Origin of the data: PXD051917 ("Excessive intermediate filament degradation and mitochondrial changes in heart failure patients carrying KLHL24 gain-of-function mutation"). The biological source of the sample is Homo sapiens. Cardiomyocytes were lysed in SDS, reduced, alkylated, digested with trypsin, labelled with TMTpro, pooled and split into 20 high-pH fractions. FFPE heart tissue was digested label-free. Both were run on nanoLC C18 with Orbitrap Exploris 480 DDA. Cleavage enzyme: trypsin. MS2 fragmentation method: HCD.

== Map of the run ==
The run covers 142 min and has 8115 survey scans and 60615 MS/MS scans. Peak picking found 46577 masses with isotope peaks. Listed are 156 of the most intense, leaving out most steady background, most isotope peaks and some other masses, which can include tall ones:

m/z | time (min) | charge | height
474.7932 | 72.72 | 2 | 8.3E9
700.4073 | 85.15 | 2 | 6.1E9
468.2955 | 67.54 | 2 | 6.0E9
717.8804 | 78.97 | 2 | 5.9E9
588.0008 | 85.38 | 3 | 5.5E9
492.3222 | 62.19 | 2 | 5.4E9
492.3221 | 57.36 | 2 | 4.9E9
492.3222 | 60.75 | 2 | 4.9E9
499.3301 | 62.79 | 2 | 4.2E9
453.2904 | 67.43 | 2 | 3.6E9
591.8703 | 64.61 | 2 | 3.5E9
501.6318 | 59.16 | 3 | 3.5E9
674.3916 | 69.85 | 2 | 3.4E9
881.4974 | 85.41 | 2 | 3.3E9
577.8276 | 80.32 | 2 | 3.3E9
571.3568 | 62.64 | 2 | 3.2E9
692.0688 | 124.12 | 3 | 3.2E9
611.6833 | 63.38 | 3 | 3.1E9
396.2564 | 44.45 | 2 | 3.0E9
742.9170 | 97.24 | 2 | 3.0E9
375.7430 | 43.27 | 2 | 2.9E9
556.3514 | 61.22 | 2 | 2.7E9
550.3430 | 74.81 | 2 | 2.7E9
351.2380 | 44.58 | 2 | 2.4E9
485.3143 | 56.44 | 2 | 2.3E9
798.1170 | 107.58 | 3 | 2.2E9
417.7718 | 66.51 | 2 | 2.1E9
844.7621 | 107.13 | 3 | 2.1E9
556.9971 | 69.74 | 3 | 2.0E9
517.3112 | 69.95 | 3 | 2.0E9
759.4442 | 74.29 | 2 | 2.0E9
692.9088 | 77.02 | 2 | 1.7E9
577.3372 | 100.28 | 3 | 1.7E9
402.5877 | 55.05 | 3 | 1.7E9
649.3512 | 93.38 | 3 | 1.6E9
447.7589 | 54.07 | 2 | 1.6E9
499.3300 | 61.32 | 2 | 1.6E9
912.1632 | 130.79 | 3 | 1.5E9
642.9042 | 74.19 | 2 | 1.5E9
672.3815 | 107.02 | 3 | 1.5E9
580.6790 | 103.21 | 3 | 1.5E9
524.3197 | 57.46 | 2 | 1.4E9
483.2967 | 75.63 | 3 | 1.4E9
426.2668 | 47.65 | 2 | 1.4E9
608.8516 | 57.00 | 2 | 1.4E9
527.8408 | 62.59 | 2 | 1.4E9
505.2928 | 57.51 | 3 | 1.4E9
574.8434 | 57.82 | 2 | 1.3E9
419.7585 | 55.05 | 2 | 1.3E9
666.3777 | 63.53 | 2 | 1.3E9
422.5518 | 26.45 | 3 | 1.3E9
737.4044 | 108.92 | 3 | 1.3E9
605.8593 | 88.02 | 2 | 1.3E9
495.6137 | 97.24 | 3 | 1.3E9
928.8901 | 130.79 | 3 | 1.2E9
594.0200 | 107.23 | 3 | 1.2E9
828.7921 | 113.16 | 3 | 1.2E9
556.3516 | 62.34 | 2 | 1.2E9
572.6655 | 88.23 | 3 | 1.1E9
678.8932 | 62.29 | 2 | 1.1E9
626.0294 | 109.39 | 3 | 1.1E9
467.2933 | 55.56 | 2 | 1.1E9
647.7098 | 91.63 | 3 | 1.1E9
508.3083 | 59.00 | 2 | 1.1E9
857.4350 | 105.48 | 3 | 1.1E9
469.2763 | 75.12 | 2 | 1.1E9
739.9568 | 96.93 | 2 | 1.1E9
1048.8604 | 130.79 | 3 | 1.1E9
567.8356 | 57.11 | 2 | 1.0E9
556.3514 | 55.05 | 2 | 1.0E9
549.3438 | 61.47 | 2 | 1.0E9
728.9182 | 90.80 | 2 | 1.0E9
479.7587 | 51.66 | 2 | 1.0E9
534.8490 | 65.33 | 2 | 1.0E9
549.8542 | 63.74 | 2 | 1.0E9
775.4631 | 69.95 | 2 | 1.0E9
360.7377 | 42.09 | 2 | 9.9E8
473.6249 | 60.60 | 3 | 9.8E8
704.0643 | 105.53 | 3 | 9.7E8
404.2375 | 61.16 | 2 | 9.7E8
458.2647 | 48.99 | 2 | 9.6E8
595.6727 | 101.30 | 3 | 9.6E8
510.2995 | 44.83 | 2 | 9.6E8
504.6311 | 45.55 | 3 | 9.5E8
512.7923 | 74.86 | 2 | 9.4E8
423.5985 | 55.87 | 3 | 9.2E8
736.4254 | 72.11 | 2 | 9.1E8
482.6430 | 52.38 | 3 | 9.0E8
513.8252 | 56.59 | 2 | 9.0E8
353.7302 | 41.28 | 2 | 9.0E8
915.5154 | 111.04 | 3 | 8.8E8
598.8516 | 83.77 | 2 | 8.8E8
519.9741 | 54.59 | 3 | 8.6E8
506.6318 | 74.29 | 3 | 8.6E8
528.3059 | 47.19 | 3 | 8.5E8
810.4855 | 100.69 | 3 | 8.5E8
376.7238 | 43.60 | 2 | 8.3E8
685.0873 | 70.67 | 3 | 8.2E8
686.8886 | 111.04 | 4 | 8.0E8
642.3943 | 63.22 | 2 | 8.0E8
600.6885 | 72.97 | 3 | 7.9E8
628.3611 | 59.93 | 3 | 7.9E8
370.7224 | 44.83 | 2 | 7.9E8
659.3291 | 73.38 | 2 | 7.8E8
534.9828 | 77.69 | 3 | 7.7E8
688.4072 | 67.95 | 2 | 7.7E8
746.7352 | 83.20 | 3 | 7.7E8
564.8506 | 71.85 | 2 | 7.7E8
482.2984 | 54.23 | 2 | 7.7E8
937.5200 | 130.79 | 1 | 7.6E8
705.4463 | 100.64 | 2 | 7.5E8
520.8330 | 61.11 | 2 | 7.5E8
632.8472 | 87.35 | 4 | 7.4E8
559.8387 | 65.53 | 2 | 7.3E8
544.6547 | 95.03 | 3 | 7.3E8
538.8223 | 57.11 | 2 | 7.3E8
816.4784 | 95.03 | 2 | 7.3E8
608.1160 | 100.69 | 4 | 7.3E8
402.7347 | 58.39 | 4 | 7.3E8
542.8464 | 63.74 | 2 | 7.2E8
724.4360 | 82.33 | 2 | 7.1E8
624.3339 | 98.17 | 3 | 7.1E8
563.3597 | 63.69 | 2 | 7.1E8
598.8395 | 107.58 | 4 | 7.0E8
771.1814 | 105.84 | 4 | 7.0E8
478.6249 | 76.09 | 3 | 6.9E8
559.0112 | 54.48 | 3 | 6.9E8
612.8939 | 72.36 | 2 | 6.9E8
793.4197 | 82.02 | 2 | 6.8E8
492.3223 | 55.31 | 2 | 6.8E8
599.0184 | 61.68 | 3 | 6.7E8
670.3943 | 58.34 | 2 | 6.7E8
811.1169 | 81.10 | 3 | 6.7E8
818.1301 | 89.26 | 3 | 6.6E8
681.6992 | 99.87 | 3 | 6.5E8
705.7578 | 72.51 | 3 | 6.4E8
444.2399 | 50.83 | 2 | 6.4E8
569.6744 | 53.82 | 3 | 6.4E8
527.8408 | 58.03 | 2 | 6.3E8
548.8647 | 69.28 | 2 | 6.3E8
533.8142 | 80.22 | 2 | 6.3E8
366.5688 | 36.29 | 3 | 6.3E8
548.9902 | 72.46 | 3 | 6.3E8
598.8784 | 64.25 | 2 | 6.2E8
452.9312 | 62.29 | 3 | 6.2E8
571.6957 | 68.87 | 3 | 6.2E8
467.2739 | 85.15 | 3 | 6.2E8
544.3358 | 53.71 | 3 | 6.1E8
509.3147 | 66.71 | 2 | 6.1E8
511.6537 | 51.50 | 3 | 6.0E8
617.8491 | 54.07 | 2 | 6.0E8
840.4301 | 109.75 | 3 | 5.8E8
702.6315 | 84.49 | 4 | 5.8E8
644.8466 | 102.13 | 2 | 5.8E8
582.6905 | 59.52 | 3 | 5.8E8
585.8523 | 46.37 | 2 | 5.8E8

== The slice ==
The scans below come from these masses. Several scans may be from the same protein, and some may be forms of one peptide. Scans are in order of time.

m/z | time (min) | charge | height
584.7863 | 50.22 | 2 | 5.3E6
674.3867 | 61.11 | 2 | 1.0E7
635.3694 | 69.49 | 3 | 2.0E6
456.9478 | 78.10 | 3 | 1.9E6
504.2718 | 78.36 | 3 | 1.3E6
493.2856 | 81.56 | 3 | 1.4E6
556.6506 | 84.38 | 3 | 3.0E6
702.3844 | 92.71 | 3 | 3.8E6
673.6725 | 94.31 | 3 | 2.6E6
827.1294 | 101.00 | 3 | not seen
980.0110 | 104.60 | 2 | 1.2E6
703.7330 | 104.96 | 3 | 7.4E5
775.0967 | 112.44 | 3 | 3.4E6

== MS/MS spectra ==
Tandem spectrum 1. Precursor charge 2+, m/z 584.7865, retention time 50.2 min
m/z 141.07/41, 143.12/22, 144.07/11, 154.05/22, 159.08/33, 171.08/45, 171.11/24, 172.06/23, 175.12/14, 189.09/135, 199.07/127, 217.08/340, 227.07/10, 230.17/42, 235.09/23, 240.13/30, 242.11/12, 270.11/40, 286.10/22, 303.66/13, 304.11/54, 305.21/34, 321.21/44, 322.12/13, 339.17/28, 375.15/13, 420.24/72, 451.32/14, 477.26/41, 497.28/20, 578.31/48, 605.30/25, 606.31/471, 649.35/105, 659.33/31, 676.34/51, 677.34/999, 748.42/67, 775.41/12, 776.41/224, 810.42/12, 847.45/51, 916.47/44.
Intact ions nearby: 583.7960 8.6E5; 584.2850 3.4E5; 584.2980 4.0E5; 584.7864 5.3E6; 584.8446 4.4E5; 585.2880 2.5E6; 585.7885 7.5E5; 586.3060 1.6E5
Peptide matches:
- (tmtpro)-DGEAVASES (secure, 99%)
Annotation: 235.09 -> y2, 322.12 -> y3, 420.24 -> b1, 477.26 -> b2, 606.31 -> b3, 677.34 -> b4, 776.41 -> b5, 847.45 -> b6, 217.08 -> y2-18, 304.11 -> y3-18, 375.15 -> y4-18, 659.33 -> b4-18, 916.47 -> b7-18, 578.31 -> a3, 649.35 -> a4, 748.42 -> a5, 141.07 -> internal-AS-18, 143.12 -> internal-AV-28, 159.08 -> internal-AS, 171.11 -> internal-AV, 305.21 -> whole tag

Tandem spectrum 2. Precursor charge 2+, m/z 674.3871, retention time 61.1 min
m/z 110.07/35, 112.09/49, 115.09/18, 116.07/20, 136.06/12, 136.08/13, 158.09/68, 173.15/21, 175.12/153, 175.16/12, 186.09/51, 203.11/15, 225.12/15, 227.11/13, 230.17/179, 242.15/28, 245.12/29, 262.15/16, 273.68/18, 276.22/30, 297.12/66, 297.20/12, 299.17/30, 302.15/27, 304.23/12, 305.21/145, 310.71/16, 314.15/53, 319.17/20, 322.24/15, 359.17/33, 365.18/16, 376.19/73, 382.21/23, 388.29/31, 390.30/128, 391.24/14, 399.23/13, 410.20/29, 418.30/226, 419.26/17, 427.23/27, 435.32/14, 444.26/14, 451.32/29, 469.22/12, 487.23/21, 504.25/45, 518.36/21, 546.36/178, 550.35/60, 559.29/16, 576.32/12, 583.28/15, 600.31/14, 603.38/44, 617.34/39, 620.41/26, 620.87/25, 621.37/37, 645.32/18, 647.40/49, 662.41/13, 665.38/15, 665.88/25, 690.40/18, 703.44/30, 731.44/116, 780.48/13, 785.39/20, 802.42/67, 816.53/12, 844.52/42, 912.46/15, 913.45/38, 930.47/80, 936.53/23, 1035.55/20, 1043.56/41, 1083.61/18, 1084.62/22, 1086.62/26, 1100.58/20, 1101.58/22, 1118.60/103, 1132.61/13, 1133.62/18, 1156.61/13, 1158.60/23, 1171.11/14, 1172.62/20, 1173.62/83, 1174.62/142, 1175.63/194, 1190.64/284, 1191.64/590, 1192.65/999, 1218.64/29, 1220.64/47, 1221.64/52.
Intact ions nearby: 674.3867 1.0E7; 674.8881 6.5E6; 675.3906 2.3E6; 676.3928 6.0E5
Peptide matches:
- (tmtpro)-LQGQLQGGSR (secure, 99%)
Annotation: 175.12 -> y1, 262.15 -> y2, 319.17 -> y3, 376.19 -> y4, 504.25 -> y5, 617.34 -> y6, 802.42 -> y8, 930.47 -> y9, 418.30 -> b1, 546.36 -> b2, 603.38 -> b3, 731.44 -> b4, 844.52 -> b5, 1086.62 -> b8, 158.09 -> y1-17, 245.12 -> y2-17, 302.15 -> y3-17, 359.17 -> y4-17, 487.23 -> y5-17, 600.31 -> y6-17, 785.39 -> y8-17, 912.46 -> y9-18, 913.45 -> y9-17, 390.30 -> a1, 518.36 -> a2, 703.44 -> a4, 816.53 -> a5, 665.38 -> prec-18^2, 665.88 -> prec-17^2, 299.17 -> internal-GQL, 314.15 -> internal-QGQ, 427.23 -> internal-QGQL, 112.09 -> imm. R-17, 305.21 -> whole tag

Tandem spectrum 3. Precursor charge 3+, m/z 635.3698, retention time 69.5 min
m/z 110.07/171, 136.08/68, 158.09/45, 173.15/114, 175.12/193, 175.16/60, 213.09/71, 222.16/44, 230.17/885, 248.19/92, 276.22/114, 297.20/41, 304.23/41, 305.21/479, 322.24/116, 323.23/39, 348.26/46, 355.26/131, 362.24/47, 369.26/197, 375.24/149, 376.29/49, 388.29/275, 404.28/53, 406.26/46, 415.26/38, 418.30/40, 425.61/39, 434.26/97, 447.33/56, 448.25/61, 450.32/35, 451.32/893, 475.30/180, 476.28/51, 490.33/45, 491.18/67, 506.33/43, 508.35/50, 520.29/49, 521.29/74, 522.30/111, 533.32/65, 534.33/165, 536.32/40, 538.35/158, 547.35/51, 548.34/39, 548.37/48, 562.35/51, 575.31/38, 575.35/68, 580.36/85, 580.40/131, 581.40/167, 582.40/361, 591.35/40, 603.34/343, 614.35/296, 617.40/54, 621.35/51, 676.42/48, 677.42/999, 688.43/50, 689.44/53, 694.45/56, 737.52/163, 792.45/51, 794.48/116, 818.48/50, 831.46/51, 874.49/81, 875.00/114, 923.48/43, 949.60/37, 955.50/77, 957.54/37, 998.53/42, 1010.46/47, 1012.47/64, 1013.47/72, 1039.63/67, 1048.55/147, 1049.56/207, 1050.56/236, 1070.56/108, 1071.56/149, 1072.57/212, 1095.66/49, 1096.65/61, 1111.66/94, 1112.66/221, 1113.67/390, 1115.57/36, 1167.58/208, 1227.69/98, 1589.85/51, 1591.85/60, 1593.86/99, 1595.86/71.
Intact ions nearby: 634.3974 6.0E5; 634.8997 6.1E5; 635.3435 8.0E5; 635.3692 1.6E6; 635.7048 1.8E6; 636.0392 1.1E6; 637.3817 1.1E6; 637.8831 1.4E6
Peptide matches:
- (tmtpro)-K(tmtpro)PDYDPEK(tmtpro) (secure, 99%)
Annotation: 451.32 -> y1, 580.36 -> y2, 677.42 -> y3, 792.45 -> y4, 955.50 -> y5, 1167.58 -> y7, 737.52 -> b1, 369.26 -> b1^2, 949.60 -> b3, 475.30 -> b3^2, 1112.66 -> b4, 1227.69 -> b5, 614.35 -> b5^2, 562.35 -> y2-18, 491.18 -> internal-PDYD, 136.08 -> imm. Y, 305.21 -> whole tag

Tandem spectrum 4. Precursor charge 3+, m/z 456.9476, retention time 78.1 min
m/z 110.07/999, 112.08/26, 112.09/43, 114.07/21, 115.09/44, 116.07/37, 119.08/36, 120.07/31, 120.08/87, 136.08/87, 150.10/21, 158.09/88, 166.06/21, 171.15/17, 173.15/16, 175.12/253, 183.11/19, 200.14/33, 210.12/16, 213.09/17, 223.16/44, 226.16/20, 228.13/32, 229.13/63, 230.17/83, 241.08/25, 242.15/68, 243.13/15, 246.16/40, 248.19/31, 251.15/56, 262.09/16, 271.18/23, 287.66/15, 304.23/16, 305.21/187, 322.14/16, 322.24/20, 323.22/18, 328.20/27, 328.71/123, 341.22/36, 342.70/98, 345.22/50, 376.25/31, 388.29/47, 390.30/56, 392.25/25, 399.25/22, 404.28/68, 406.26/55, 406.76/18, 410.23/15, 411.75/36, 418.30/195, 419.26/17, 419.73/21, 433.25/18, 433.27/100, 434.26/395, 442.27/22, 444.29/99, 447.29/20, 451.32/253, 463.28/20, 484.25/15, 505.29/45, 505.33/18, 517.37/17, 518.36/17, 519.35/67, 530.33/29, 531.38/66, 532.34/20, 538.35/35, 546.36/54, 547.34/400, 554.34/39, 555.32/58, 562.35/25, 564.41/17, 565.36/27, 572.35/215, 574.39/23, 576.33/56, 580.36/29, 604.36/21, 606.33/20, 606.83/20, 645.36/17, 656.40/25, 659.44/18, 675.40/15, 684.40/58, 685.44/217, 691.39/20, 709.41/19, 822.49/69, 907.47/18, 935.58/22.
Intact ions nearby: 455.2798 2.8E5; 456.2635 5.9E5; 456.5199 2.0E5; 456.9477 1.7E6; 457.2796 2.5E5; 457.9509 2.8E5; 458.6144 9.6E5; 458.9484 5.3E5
Peptide matches:
- (tmtpro)-ELHLQVVAR (secure, 99%)
Annotation: 175.12 -> y1, 246.16 -> y2, 345.22 -> y3, 444.29 -> y4, 572.35 -> y5, 685.44 -> y6, 822.49 -> y7, 411.75 -> y7^2, 935.58 -> y8, 434.26 -> b1, 547.34 -> b2, 684.40 -> b3, 342.70 -> b3^2, 399.25 -> b4^2, 463.28 -> b5^2, 158.09 -> y1-17, 229.13 -> y2-17, 328.20 -> y3-17, 555.32 -> y5-17, 406.26 -> a1, 519.35 -> a2, 656.40 -> a3, 200.14 -> internal-QV-28, 223.16 -> internal-LH-28, 228.13 -> internal-QV, 242.15 -> internal-LQ, 251.15 -> internal-LH, 341.22 -> internal-LQV, 110.07 -> imm. H, 112.09 -> imm. R-17, 305.21 -> whole tag

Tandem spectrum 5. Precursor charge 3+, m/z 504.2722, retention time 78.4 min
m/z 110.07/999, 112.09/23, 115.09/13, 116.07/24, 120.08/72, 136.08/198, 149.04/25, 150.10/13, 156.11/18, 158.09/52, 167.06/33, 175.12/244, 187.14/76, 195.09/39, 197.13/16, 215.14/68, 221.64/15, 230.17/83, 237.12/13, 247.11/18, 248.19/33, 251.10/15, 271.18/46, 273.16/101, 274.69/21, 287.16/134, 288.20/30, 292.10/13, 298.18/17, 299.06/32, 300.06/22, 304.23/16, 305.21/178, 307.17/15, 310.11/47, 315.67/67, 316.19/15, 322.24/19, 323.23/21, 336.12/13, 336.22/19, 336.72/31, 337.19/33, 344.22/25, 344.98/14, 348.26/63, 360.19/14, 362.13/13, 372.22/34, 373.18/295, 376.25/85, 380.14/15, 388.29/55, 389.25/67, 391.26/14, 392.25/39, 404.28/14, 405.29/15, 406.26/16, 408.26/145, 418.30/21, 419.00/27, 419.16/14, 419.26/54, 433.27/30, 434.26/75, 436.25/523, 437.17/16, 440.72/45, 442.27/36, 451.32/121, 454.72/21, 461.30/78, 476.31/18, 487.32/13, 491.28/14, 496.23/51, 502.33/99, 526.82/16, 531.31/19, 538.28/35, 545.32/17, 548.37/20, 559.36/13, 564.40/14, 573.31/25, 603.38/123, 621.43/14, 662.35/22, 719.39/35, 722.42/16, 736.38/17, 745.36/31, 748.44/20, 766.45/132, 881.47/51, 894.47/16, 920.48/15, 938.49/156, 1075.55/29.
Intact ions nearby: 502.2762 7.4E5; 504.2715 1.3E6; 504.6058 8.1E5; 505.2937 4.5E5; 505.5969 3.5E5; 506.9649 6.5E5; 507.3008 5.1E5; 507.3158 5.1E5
Peptide matches:
- (tmtpro)-MHGDYTLTLR (secure, 99%)
Annotation: 175.12 -> y1, 288.20 -> y2, 389.25 -> y3, 502.33 -> y4, 603.38 -> y5, 766.45 -> y6, 881.47 -> y7, 938.49 -> y8, 1075.55 -> y9, 538.28 -> y9^2, 436.25 -> b1, 573.31 -> b2, 287.16 -> b2^2, 315.67 -> b3^2, 745.36 -> b4, 373.18 -> b4^2, 454.72 -> b5^2, 158.09 -> y1-17, 271.18 -> y2-17, 372.22 -> y3-17, 748.44 -> y6-18, 920.48 -> y8-18, 496.23 -> b6-18^2, 408.26 -> a1, 545.32 -> a2, 187.14 -> internal-TL-28, 195.09 -> internal-HG, 197.13 -> internal-TL-18, 215.14 -> internal-TL, 298.18 -> internal-TLT-18, 310.11 -> internal-HGD, 316.19 -> internal-TLT, 336.12 -> internal-GDY, 362.13 -> internal-DYT-18, 380.14 -> internal-DYT, 437.17 -> internal-GDYT, 110.07 -> imm. H, 112.09 -> imm. R-17, 136.08 -> imm. Y, 305.21 -> whole tag

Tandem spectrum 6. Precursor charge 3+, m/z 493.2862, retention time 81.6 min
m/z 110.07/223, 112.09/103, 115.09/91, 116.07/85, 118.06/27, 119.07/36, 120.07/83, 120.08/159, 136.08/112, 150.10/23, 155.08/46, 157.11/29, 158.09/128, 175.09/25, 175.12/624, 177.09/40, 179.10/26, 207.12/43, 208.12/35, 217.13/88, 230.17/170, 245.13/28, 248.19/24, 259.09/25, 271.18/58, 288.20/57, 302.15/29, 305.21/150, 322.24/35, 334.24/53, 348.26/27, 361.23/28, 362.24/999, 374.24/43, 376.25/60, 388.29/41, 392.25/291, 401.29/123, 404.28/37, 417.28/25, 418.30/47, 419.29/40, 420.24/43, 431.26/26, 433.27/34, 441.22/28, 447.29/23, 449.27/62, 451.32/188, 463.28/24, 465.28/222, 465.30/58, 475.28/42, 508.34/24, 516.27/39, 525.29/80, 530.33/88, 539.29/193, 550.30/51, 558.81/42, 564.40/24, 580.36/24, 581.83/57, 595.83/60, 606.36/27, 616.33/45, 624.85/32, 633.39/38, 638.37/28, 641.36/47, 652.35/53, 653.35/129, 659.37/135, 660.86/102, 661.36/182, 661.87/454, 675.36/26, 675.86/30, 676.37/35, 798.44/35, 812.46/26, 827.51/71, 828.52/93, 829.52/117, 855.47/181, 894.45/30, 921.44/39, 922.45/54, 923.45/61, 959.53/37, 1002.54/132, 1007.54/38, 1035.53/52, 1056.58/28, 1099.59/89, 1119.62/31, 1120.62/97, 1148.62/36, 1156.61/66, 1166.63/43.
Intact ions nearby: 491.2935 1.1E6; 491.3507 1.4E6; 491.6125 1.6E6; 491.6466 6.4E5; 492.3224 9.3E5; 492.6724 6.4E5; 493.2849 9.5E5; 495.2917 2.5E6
Peptide matches:
- (tmtpro)-GPFGREELLR (secure, 99%)
Annotation: 175.12 -> y1, 288.20 -> y2, 401.29 -> y3, 530.33 -> y4, 659.37 -> y5, 558.81 -> y9^2, 362.24 -> b1, 606.36 -> b3, 539.29 -> b7^2, 595.83 -> b8^2, 157.11 -> y1-18, 158.09 -> y1-17, 271.18 -> y2-17, 641.36 -> y5-18, 798.44 -> y6-17, 855.47 -> y7-17, 1002.54 -> y8-17, 1099.59 -> y9-17, 550.30 -> y9-17^2, 334.24 -> a1, 302.15 -> internal-PFG, 112.09 -> imm. R-17, 120.08 -> imm. F, 305.21 -> whole tag

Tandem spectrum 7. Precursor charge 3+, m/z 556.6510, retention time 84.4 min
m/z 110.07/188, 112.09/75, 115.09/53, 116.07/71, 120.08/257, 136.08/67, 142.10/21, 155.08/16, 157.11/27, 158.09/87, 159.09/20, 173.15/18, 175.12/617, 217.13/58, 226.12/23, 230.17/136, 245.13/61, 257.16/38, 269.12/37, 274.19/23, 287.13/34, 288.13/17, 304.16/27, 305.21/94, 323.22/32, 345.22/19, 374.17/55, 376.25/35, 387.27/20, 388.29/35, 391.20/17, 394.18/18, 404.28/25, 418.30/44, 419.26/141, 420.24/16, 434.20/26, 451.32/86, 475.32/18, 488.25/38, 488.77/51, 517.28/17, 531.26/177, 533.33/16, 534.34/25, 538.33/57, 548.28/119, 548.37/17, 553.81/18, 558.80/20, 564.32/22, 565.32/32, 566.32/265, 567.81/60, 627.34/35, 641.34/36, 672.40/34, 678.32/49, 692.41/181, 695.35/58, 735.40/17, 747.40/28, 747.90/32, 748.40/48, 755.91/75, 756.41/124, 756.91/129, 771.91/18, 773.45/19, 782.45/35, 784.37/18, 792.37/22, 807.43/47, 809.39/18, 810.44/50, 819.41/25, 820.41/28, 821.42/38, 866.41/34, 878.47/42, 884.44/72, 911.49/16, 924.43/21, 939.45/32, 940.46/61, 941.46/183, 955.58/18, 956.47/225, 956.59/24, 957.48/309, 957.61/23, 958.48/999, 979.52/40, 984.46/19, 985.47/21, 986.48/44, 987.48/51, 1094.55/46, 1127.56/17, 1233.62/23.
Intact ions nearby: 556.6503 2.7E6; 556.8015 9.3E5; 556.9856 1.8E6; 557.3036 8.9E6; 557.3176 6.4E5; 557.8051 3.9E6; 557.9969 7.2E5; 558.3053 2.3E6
Peptide matches:
- (tmtpro)-LRDTADGTFLVR (secure, 99%)
Annotation: 175.12 -> y1, 274.19 -> y2, 387.27 -> y3, 534.34 -> y4, 692.41 -> y6, 807.43 -> y7, 878.47 -> y8, 979.52 -> y9, 1094.55 -> y10, 418.30 -> b1, 345.22 -> b3^2, 488.77 -> b6^2, 517.28 -> b7^2, 567.81 -> b8^2, 641.34 -> b9^2, 157.11 -> y1-18, 158.09 -> y1-17, 257.16 -> y2-17, 1233.62 -> y11-17, 672.40 -> b3-17, 773.45 -> b4-17, 558.80 -> b8-18^2, 112.09 -> imm. R-17, 120.08 -> imm. F, 305.21 -> whole tag

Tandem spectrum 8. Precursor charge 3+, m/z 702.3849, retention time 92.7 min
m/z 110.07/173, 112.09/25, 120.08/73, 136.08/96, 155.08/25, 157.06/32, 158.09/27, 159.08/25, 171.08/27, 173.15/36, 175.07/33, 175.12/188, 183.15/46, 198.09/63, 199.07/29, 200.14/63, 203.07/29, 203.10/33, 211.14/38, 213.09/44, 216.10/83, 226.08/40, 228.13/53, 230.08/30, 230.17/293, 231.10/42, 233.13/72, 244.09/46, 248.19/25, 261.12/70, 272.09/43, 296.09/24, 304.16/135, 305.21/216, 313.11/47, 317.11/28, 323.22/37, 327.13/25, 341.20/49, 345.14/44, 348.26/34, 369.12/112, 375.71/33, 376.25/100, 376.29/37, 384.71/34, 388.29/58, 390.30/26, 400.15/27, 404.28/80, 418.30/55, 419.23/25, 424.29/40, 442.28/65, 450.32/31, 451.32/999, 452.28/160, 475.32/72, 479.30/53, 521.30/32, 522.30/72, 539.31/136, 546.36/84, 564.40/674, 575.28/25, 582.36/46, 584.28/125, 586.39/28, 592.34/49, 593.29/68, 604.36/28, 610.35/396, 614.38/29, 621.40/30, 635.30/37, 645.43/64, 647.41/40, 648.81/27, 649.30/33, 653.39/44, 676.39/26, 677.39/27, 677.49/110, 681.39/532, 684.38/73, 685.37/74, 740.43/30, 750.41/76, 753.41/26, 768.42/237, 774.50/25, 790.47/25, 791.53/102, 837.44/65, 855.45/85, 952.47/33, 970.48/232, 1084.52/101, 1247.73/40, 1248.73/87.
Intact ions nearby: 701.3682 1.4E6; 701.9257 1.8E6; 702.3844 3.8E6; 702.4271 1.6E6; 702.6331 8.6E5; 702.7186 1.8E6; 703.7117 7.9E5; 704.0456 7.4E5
Peptide matches:
- (tmtpro)-FSAASSDNTENLIK(tmtpro) (secure, 99%)
Annotation: 451.32 -> y1, 564.40 -> y2, 677.49 -> y3, 791.53 -> y4, 452.28 -> b1, 539.31 -> b2, 610.35 -> b3, 681.39 -> b4, 768.42 -> b5, 855.45 -> b6, 970.48 -> b7, 1084.52 -> b8, 774.50 -> y4-17, 521.30 -> b2-18, 592.34 -> b3-18, 750.41 -> b5-18, 837.44 -> b6-18, 952.47 -> b7-18, 424.29 -> a1, 582.36 -> a3, 653.39 -> a4, 740.43 -> a5, 157.06 -> internal-SS-18, 159.08 -> internal-SA, 175.07 -> internal-SS, 198.09 -> internal-NT-18, 200.14 -> internal-NL-28, 203.07 -> internal-SD, 203.10 -> internal-TE-28, 213.09 -> internal-TE-18, 216.10 -> internal-NT, 226.08 -> internal-EN-18, 228.13 -> internal-NL, 230.08 -> internal-DN, 231.10 -> internal-TE, 244.09 -> internal-EN, 317.11 -> internal-SDN, 327.13 -> internal-NTE-18, 345.14 -> internal-NTE, 120.08 -> imm. F, 305.21 -> whole tag

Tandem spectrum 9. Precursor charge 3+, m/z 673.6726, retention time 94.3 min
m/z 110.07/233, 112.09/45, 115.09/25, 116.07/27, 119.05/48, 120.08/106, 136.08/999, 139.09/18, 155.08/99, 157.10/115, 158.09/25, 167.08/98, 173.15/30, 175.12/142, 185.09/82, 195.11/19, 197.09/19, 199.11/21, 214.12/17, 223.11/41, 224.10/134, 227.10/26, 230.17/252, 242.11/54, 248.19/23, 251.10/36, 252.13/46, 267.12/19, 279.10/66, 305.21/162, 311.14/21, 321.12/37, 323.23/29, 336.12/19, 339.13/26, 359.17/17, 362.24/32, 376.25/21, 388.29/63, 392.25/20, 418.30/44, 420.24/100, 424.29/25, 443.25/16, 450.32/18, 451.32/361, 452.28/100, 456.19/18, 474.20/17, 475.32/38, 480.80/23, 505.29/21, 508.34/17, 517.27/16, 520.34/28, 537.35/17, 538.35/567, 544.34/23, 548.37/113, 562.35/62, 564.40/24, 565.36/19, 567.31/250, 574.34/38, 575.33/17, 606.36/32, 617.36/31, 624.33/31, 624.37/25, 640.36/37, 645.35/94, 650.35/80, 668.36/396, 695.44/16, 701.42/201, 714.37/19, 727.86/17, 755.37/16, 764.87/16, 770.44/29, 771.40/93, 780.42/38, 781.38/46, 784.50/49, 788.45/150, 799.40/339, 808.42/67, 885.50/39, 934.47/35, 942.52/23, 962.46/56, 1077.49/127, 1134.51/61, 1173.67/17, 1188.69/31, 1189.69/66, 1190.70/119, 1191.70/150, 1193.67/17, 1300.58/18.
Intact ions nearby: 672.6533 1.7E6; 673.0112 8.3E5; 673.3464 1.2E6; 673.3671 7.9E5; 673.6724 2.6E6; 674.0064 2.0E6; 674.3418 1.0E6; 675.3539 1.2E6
Peptide matches:
- (tmtpro)-FDTMYDGPSYSK(tmtpro) (secure, 99%)
Annotation: 451.32 -> y1, 538.35 -> y2, 701.42 -> y3, 788.45 -> y4, 885.50 -> y5, 443.25 -> y5^2, 942.52 -> y6, 452.28 -> b1, 567.31 -> b2, 668.36 -> b3, 799.40 -> b4, 962.46 -> b5, 1077.49 -> b6, 1134.51 -> b7, 520.34 -> y2-18, 770.44 -> y4-18, 650.35 -> b3-18, 781.38 -> b4-18, 1300.58 -> b9-18, 424.29 -> a1, 640.36 -> a3, 771.40 -> a4, 934.47 -> a5, 155.08 -> internal-GP, 157.10 -> internal-PS-28, 167.08 -> internal-PS-18, 185.09 -> internal-PS, 223.11 -> internal-SY-28, 224.10 -> internal-GPS-18, 242.11 -> internal-GPS, 251.10 -> internal-SY, 279.10 -> internal-YD, 336.12 -> internal-YDG, 120.08 -> imm. F, 136.08 -> imm. Y, 305.21 -> whole tag

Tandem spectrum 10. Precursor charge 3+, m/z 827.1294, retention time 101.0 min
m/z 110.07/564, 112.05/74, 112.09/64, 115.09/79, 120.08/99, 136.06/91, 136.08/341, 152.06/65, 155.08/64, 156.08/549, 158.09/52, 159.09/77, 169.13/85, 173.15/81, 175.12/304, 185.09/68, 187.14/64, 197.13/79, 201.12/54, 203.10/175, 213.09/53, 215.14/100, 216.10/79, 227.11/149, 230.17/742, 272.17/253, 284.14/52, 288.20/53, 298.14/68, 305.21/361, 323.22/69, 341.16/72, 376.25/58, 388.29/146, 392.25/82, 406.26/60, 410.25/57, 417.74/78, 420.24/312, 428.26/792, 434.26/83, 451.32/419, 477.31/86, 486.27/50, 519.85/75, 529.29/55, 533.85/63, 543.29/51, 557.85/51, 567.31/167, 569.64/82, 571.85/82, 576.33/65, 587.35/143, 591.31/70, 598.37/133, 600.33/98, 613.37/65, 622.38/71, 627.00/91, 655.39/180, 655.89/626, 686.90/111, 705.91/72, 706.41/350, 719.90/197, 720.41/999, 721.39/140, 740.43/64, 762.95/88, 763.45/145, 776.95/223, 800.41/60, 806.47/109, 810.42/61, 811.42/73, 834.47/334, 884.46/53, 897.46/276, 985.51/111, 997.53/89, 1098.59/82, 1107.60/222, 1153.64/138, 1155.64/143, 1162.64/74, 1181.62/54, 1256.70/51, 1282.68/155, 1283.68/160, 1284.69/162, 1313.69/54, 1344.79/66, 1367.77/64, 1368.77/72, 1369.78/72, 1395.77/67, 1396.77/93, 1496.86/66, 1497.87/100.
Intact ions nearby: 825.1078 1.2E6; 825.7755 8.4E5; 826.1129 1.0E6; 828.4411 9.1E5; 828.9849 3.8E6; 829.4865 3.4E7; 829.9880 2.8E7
Peptide matches:
- (tmtpro)-RQLAALGQTEPLPAEAPWAR (probable, 90%)
Annotation: 175.12 -> y1, 529.29 -> y4, 600.33 -> y5, 800.41 -> y7, 897.46 -> y8, 1107.60 -> y10, 571.85 -> b8^2, 622.38 -> b9^2, 686.90 -> b10^2, 158.09 -> y1-17, 613.37 -> b9-18^2, 112.09 -> imm. R-17, 159.09 -> imm. W, 305.21 -> whole tag

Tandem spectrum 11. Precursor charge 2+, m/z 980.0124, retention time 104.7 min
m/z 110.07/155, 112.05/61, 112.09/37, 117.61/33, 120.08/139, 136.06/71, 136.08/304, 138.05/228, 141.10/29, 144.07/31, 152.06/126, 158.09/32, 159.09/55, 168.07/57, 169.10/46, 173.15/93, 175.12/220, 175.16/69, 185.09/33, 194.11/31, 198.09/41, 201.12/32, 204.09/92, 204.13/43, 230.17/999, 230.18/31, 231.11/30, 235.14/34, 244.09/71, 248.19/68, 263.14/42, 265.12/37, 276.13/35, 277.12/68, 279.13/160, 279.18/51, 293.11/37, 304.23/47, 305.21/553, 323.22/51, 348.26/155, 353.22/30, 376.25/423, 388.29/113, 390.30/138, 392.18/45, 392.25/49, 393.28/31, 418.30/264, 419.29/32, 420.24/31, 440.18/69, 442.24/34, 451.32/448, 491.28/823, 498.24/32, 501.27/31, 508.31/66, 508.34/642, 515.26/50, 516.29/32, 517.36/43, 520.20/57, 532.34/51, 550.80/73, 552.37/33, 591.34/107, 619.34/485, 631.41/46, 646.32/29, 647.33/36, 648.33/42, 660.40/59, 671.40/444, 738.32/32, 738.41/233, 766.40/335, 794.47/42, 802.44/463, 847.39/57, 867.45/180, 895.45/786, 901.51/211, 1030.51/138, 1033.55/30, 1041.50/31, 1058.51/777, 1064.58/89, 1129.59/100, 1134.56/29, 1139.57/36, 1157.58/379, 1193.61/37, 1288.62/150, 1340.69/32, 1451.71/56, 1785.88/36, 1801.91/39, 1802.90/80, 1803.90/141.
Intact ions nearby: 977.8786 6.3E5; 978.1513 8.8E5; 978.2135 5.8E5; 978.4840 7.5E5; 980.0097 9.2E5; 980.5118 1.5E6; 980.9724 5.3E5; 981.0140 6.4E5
Peptide matches:
- (tmtpro)-ADQFEYVMYGK(tmtpro) (secure, 99%)
Annotation: 451.32 -> y1, 508.34 -> y2, 671.40 -> y3, 802.44 -> y4, 901.51 -> y5, 1064.58 -> y6, 1193.61 -> y7, 1340.69 -> y8, 376.25 -> b1, 491.28 -> b2, 619.34 -> b3, 766.40 -> b4, 895.45 -> b5, 1058.51 -> b6, 1157.58 -> b7, 1288.62 -> b8, 1139.57 -> b7-18, 348.26 -> a1, 591.34 -> a3, 738.41 -> a4, 867.45 -> a5, 1030.51 -> a6, 1129.59 -> a7, 235.14 -> internal-YV-28, 244.09 -> internal-DQ, 263.14 -> internal-YV, 265.12 -> internal-EY-28, 276.13 -> internal-QF, 277.12 -> internal-FE, 293.11 -> internal-EY, 392.18 -> internal-EYV, 440.18 -> internal-FEY, 520.20 -> internal-DQFE, 120.08 -> imm. F, 136.08 -> imm. Y, 305.21 -> whole tag

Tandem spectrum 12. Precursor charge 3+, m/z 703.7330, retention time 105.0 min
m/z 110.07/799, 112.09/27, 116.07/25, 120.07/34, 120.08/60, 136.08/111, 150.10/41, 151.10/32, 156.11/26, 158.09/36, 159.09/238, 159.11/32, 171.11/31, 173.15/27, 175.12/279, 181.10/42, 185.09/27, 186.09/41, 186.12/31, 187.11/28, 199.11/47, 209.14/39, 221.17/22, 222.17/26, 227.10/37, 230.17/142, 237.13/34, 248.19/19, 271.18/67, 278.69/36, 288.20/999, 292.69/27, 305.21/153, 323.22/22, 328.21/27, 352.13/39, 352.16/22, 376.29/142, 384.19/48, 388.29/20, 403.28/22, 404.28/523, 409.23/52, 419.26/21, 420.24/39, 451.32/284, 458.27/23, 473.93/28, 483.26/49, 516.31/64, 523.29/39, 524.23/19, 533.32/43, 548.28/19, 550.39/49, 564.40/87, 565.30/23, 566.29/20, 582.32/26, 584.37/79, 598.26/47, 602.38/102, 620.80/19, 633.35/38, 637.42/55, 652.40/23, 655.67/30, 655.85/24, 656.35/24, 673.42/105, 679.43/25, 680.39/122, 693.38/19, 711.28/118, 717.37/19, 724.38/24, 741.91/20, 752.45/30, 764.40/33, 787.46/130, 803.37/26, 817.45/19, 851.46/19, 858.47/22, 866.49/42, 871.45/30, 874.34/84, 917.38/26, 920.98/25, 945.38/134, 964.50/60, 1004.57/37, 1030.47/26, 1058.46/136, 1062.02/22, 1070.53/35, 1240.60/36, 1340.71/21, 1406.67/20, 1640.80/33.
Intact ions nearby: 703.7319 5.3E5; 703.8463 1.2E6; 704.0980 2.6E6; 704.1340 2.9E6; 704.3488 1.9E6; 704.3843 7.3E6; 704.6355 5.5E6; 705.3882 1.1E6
Peptide matches:
- (tmtpro)-DLFHLDENTGVIK(tmtpro) (favoured, 70%)
- none of these (outside chance, 30%)
Annotation: 451.32 -> y1, 564.40 -> y2, 420.24 -> b1, 533.32 -> b2, 680.39 -> b3, 817.45 -> b4, 409.23 -> b4^2, 523.29 -> b6^2, 764.40 -> b11-18^2, 652.40 -> a3, 110.07 -> imm. H, 120.08 -> imm. F, 305.21 -> whole tag

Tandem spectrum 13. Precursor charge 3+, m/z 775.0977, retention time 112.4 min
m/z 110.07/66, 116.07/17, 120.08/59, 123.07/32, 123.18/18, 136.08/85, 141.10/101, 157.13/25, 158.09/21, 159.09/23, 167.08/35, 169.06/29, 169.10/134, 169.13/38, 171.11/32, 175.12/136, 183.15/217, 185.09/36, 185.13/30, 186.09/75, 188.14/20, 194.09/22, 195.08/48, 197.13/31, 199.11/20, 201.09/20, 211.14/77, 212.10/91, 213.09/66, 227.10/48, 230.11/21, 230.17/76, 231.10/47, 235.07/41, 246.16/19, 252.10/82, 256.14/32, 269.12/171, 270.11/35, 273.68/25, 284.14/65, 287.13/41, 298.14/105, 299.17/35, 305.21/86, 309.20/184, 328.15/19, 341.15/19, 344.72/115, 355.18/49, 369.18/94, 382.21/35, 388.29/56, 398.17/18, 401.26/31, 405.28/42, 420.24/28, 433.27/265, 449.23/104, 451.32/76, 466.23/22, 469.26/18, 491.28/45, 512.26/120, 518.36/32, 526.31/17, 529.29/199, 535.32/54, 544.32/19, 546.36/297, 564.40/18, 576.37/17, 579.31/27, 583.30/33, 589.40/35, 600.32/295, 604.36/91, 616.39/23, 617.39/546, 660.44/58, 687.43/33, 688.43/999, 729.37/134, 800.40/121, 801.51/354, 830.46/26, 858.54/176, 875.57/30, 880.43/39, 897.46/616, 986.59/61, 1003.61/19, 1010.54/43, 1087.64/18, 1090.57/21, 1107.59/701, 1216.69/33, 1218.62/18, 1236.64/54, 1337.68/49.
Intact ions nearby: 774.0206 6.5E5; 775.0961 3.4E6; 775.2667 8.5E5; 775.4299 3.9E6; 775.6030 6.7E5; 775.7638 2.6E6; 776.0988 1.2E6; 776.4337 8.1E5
Against scan 10, this peptide measures about 156.10 Da lighter. Recurring here: scan 10's y1, y4, y5, y7, y8 and y10.
Peptide matches:
- (tmtpro)-QLAALGQTEPLPAEAPWAR (secure, 99%)
Annotation: 175.12 -> y1, 246.16 -> y2, 529.29 -> y4, 600.32 -> y5, 729.37 -> y6, 800.40 -> y7, 897.46 -> y8, 449.23 -> y8^2, 1010.54 -> y9, 1107.59 -> y10, 1236.64 -> y11, 1337.68 -> y12, 433.27 -> b1, 546.36 -> b2, 617.39 -> b3, 688.43 -> b4, 801.51 -> b5, 858.54 -> b6, 986.59 -> b7, 1087.64 -> b8, 1216.69 -> b9, 158.09 -> y1-17, 512.26 -> y4-17, 583.30 -> y5-17, 880.43 -> y8-17, 1090.57 -> y10-17, 1218.62 -> y11-18, 405.28 -> a1, 518.36 -> a2, 589.40 -> a3, 660.44 -> a4, 141.10 -> internal-PA-28, 157.13 -> internal-LA-28, 169.10 -> internal-PA, 171.11 -> internal-LG, 183.15 -> internal-PL-28, 185.13 -> internal-LA, 186.09 -> internal-GQ, 199.11 -> internal-EP-28, 201.09 -> internal-AE, 211.14 -> internal-PL, 212.10 -> internal-QT-18, 213.09 -> internal-TE-18, 227.10 -> internal-EP, 230.11 -> internal-QT, 231.10 -> internal-TE, 256.14 -> internal-PW-28, 269.12 -> internal-GQT-18, 284.14 -> internal-PW, 287.13 -> internal-GQT, 298.14 -> internal-PAE, 299.17 -> internal-LGQ, 328.15 -> internal-TEP, 355.18 -> internal-APW, 369.18 -> internal-PAEA, 466.23 -> internal-PAEAP, 579.31 -> internal-PLPAEA, 159.09 -> imm. W, 305.21 -> whole tag

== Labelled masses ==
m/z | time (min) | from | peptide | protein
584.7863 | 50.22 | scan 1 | (tmtpro)-DGEAVASES | ARHGEF2
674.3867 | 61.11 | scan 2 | (tmtpro)-LQGQLQGGSR | COG5
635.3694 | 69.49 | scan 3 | (tmtpro)-K(tmtpro)PDYDPEK(tmtpro) | COG5
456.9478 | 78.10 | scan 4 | (tmtpro)-ELHLQVVAR | COG5
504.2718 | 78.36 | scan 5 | (tmtpro)-MHGDYTLTLR | PIK3R1
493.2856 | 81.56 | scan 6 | (tmtpro)-GPFGREELLR | ARHGEF2
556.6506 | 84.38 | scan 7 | (tmtpro)-LRDTADGTFLVR | PIK3R1
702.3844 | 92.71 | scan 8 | (tmtpro)-FSAASSDNTENLIK(tmtpro) | PIK3R1
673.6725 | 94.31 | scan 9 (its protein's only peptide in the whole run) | (tmtpro)-FDTMYDGPSYSK(tmtpro) | PPP1R9A (rests on one peptide)
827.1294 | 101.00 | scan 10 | (tmtpro)-RQLAALGQTEPLPAEAPWAR | ARHGEF2
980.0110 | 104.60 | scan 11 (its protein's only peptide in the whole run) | (tmtpro)-ADQFEYVMYGK(tmtpro) | POLR2H (rests on one peptide)
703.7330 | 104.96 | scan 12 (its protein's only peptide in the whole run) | (tmtpro)-DLFHLDENTGVIK(tmtpro) (uncertain) | PCDH20, if the peptide is right (rests on one peptide)
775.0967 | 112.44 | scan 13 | (tmtpro)-QLAALGQTEPLPAEAPWAR | ARHGEF2

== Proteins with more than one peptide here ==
- Scans 1, 6, 10 and 13: 4 peptides of Rho guanine nucleotide exchange factor 2 (ARHGEF2, Q92974). These scans cover residues 461-470, 858-877 and 978-986 of its 986 residues.
- Scans 2, 3 and 4: 3 peptides of Conserved oligomeric Golgi complex subunit 5 (COG5, Q9UP83). These scans cover residues 105-113, 189-198 and 465-472 of its 860 residues.
- Scans 5, 7 and 8: 3 peptides of Phosphatidylinositol 3-kinase regulatory subunit alpha (PIK3R1, P27986). These scans cover residues 275-288, 347-358 and 364-373 of its 724 residues.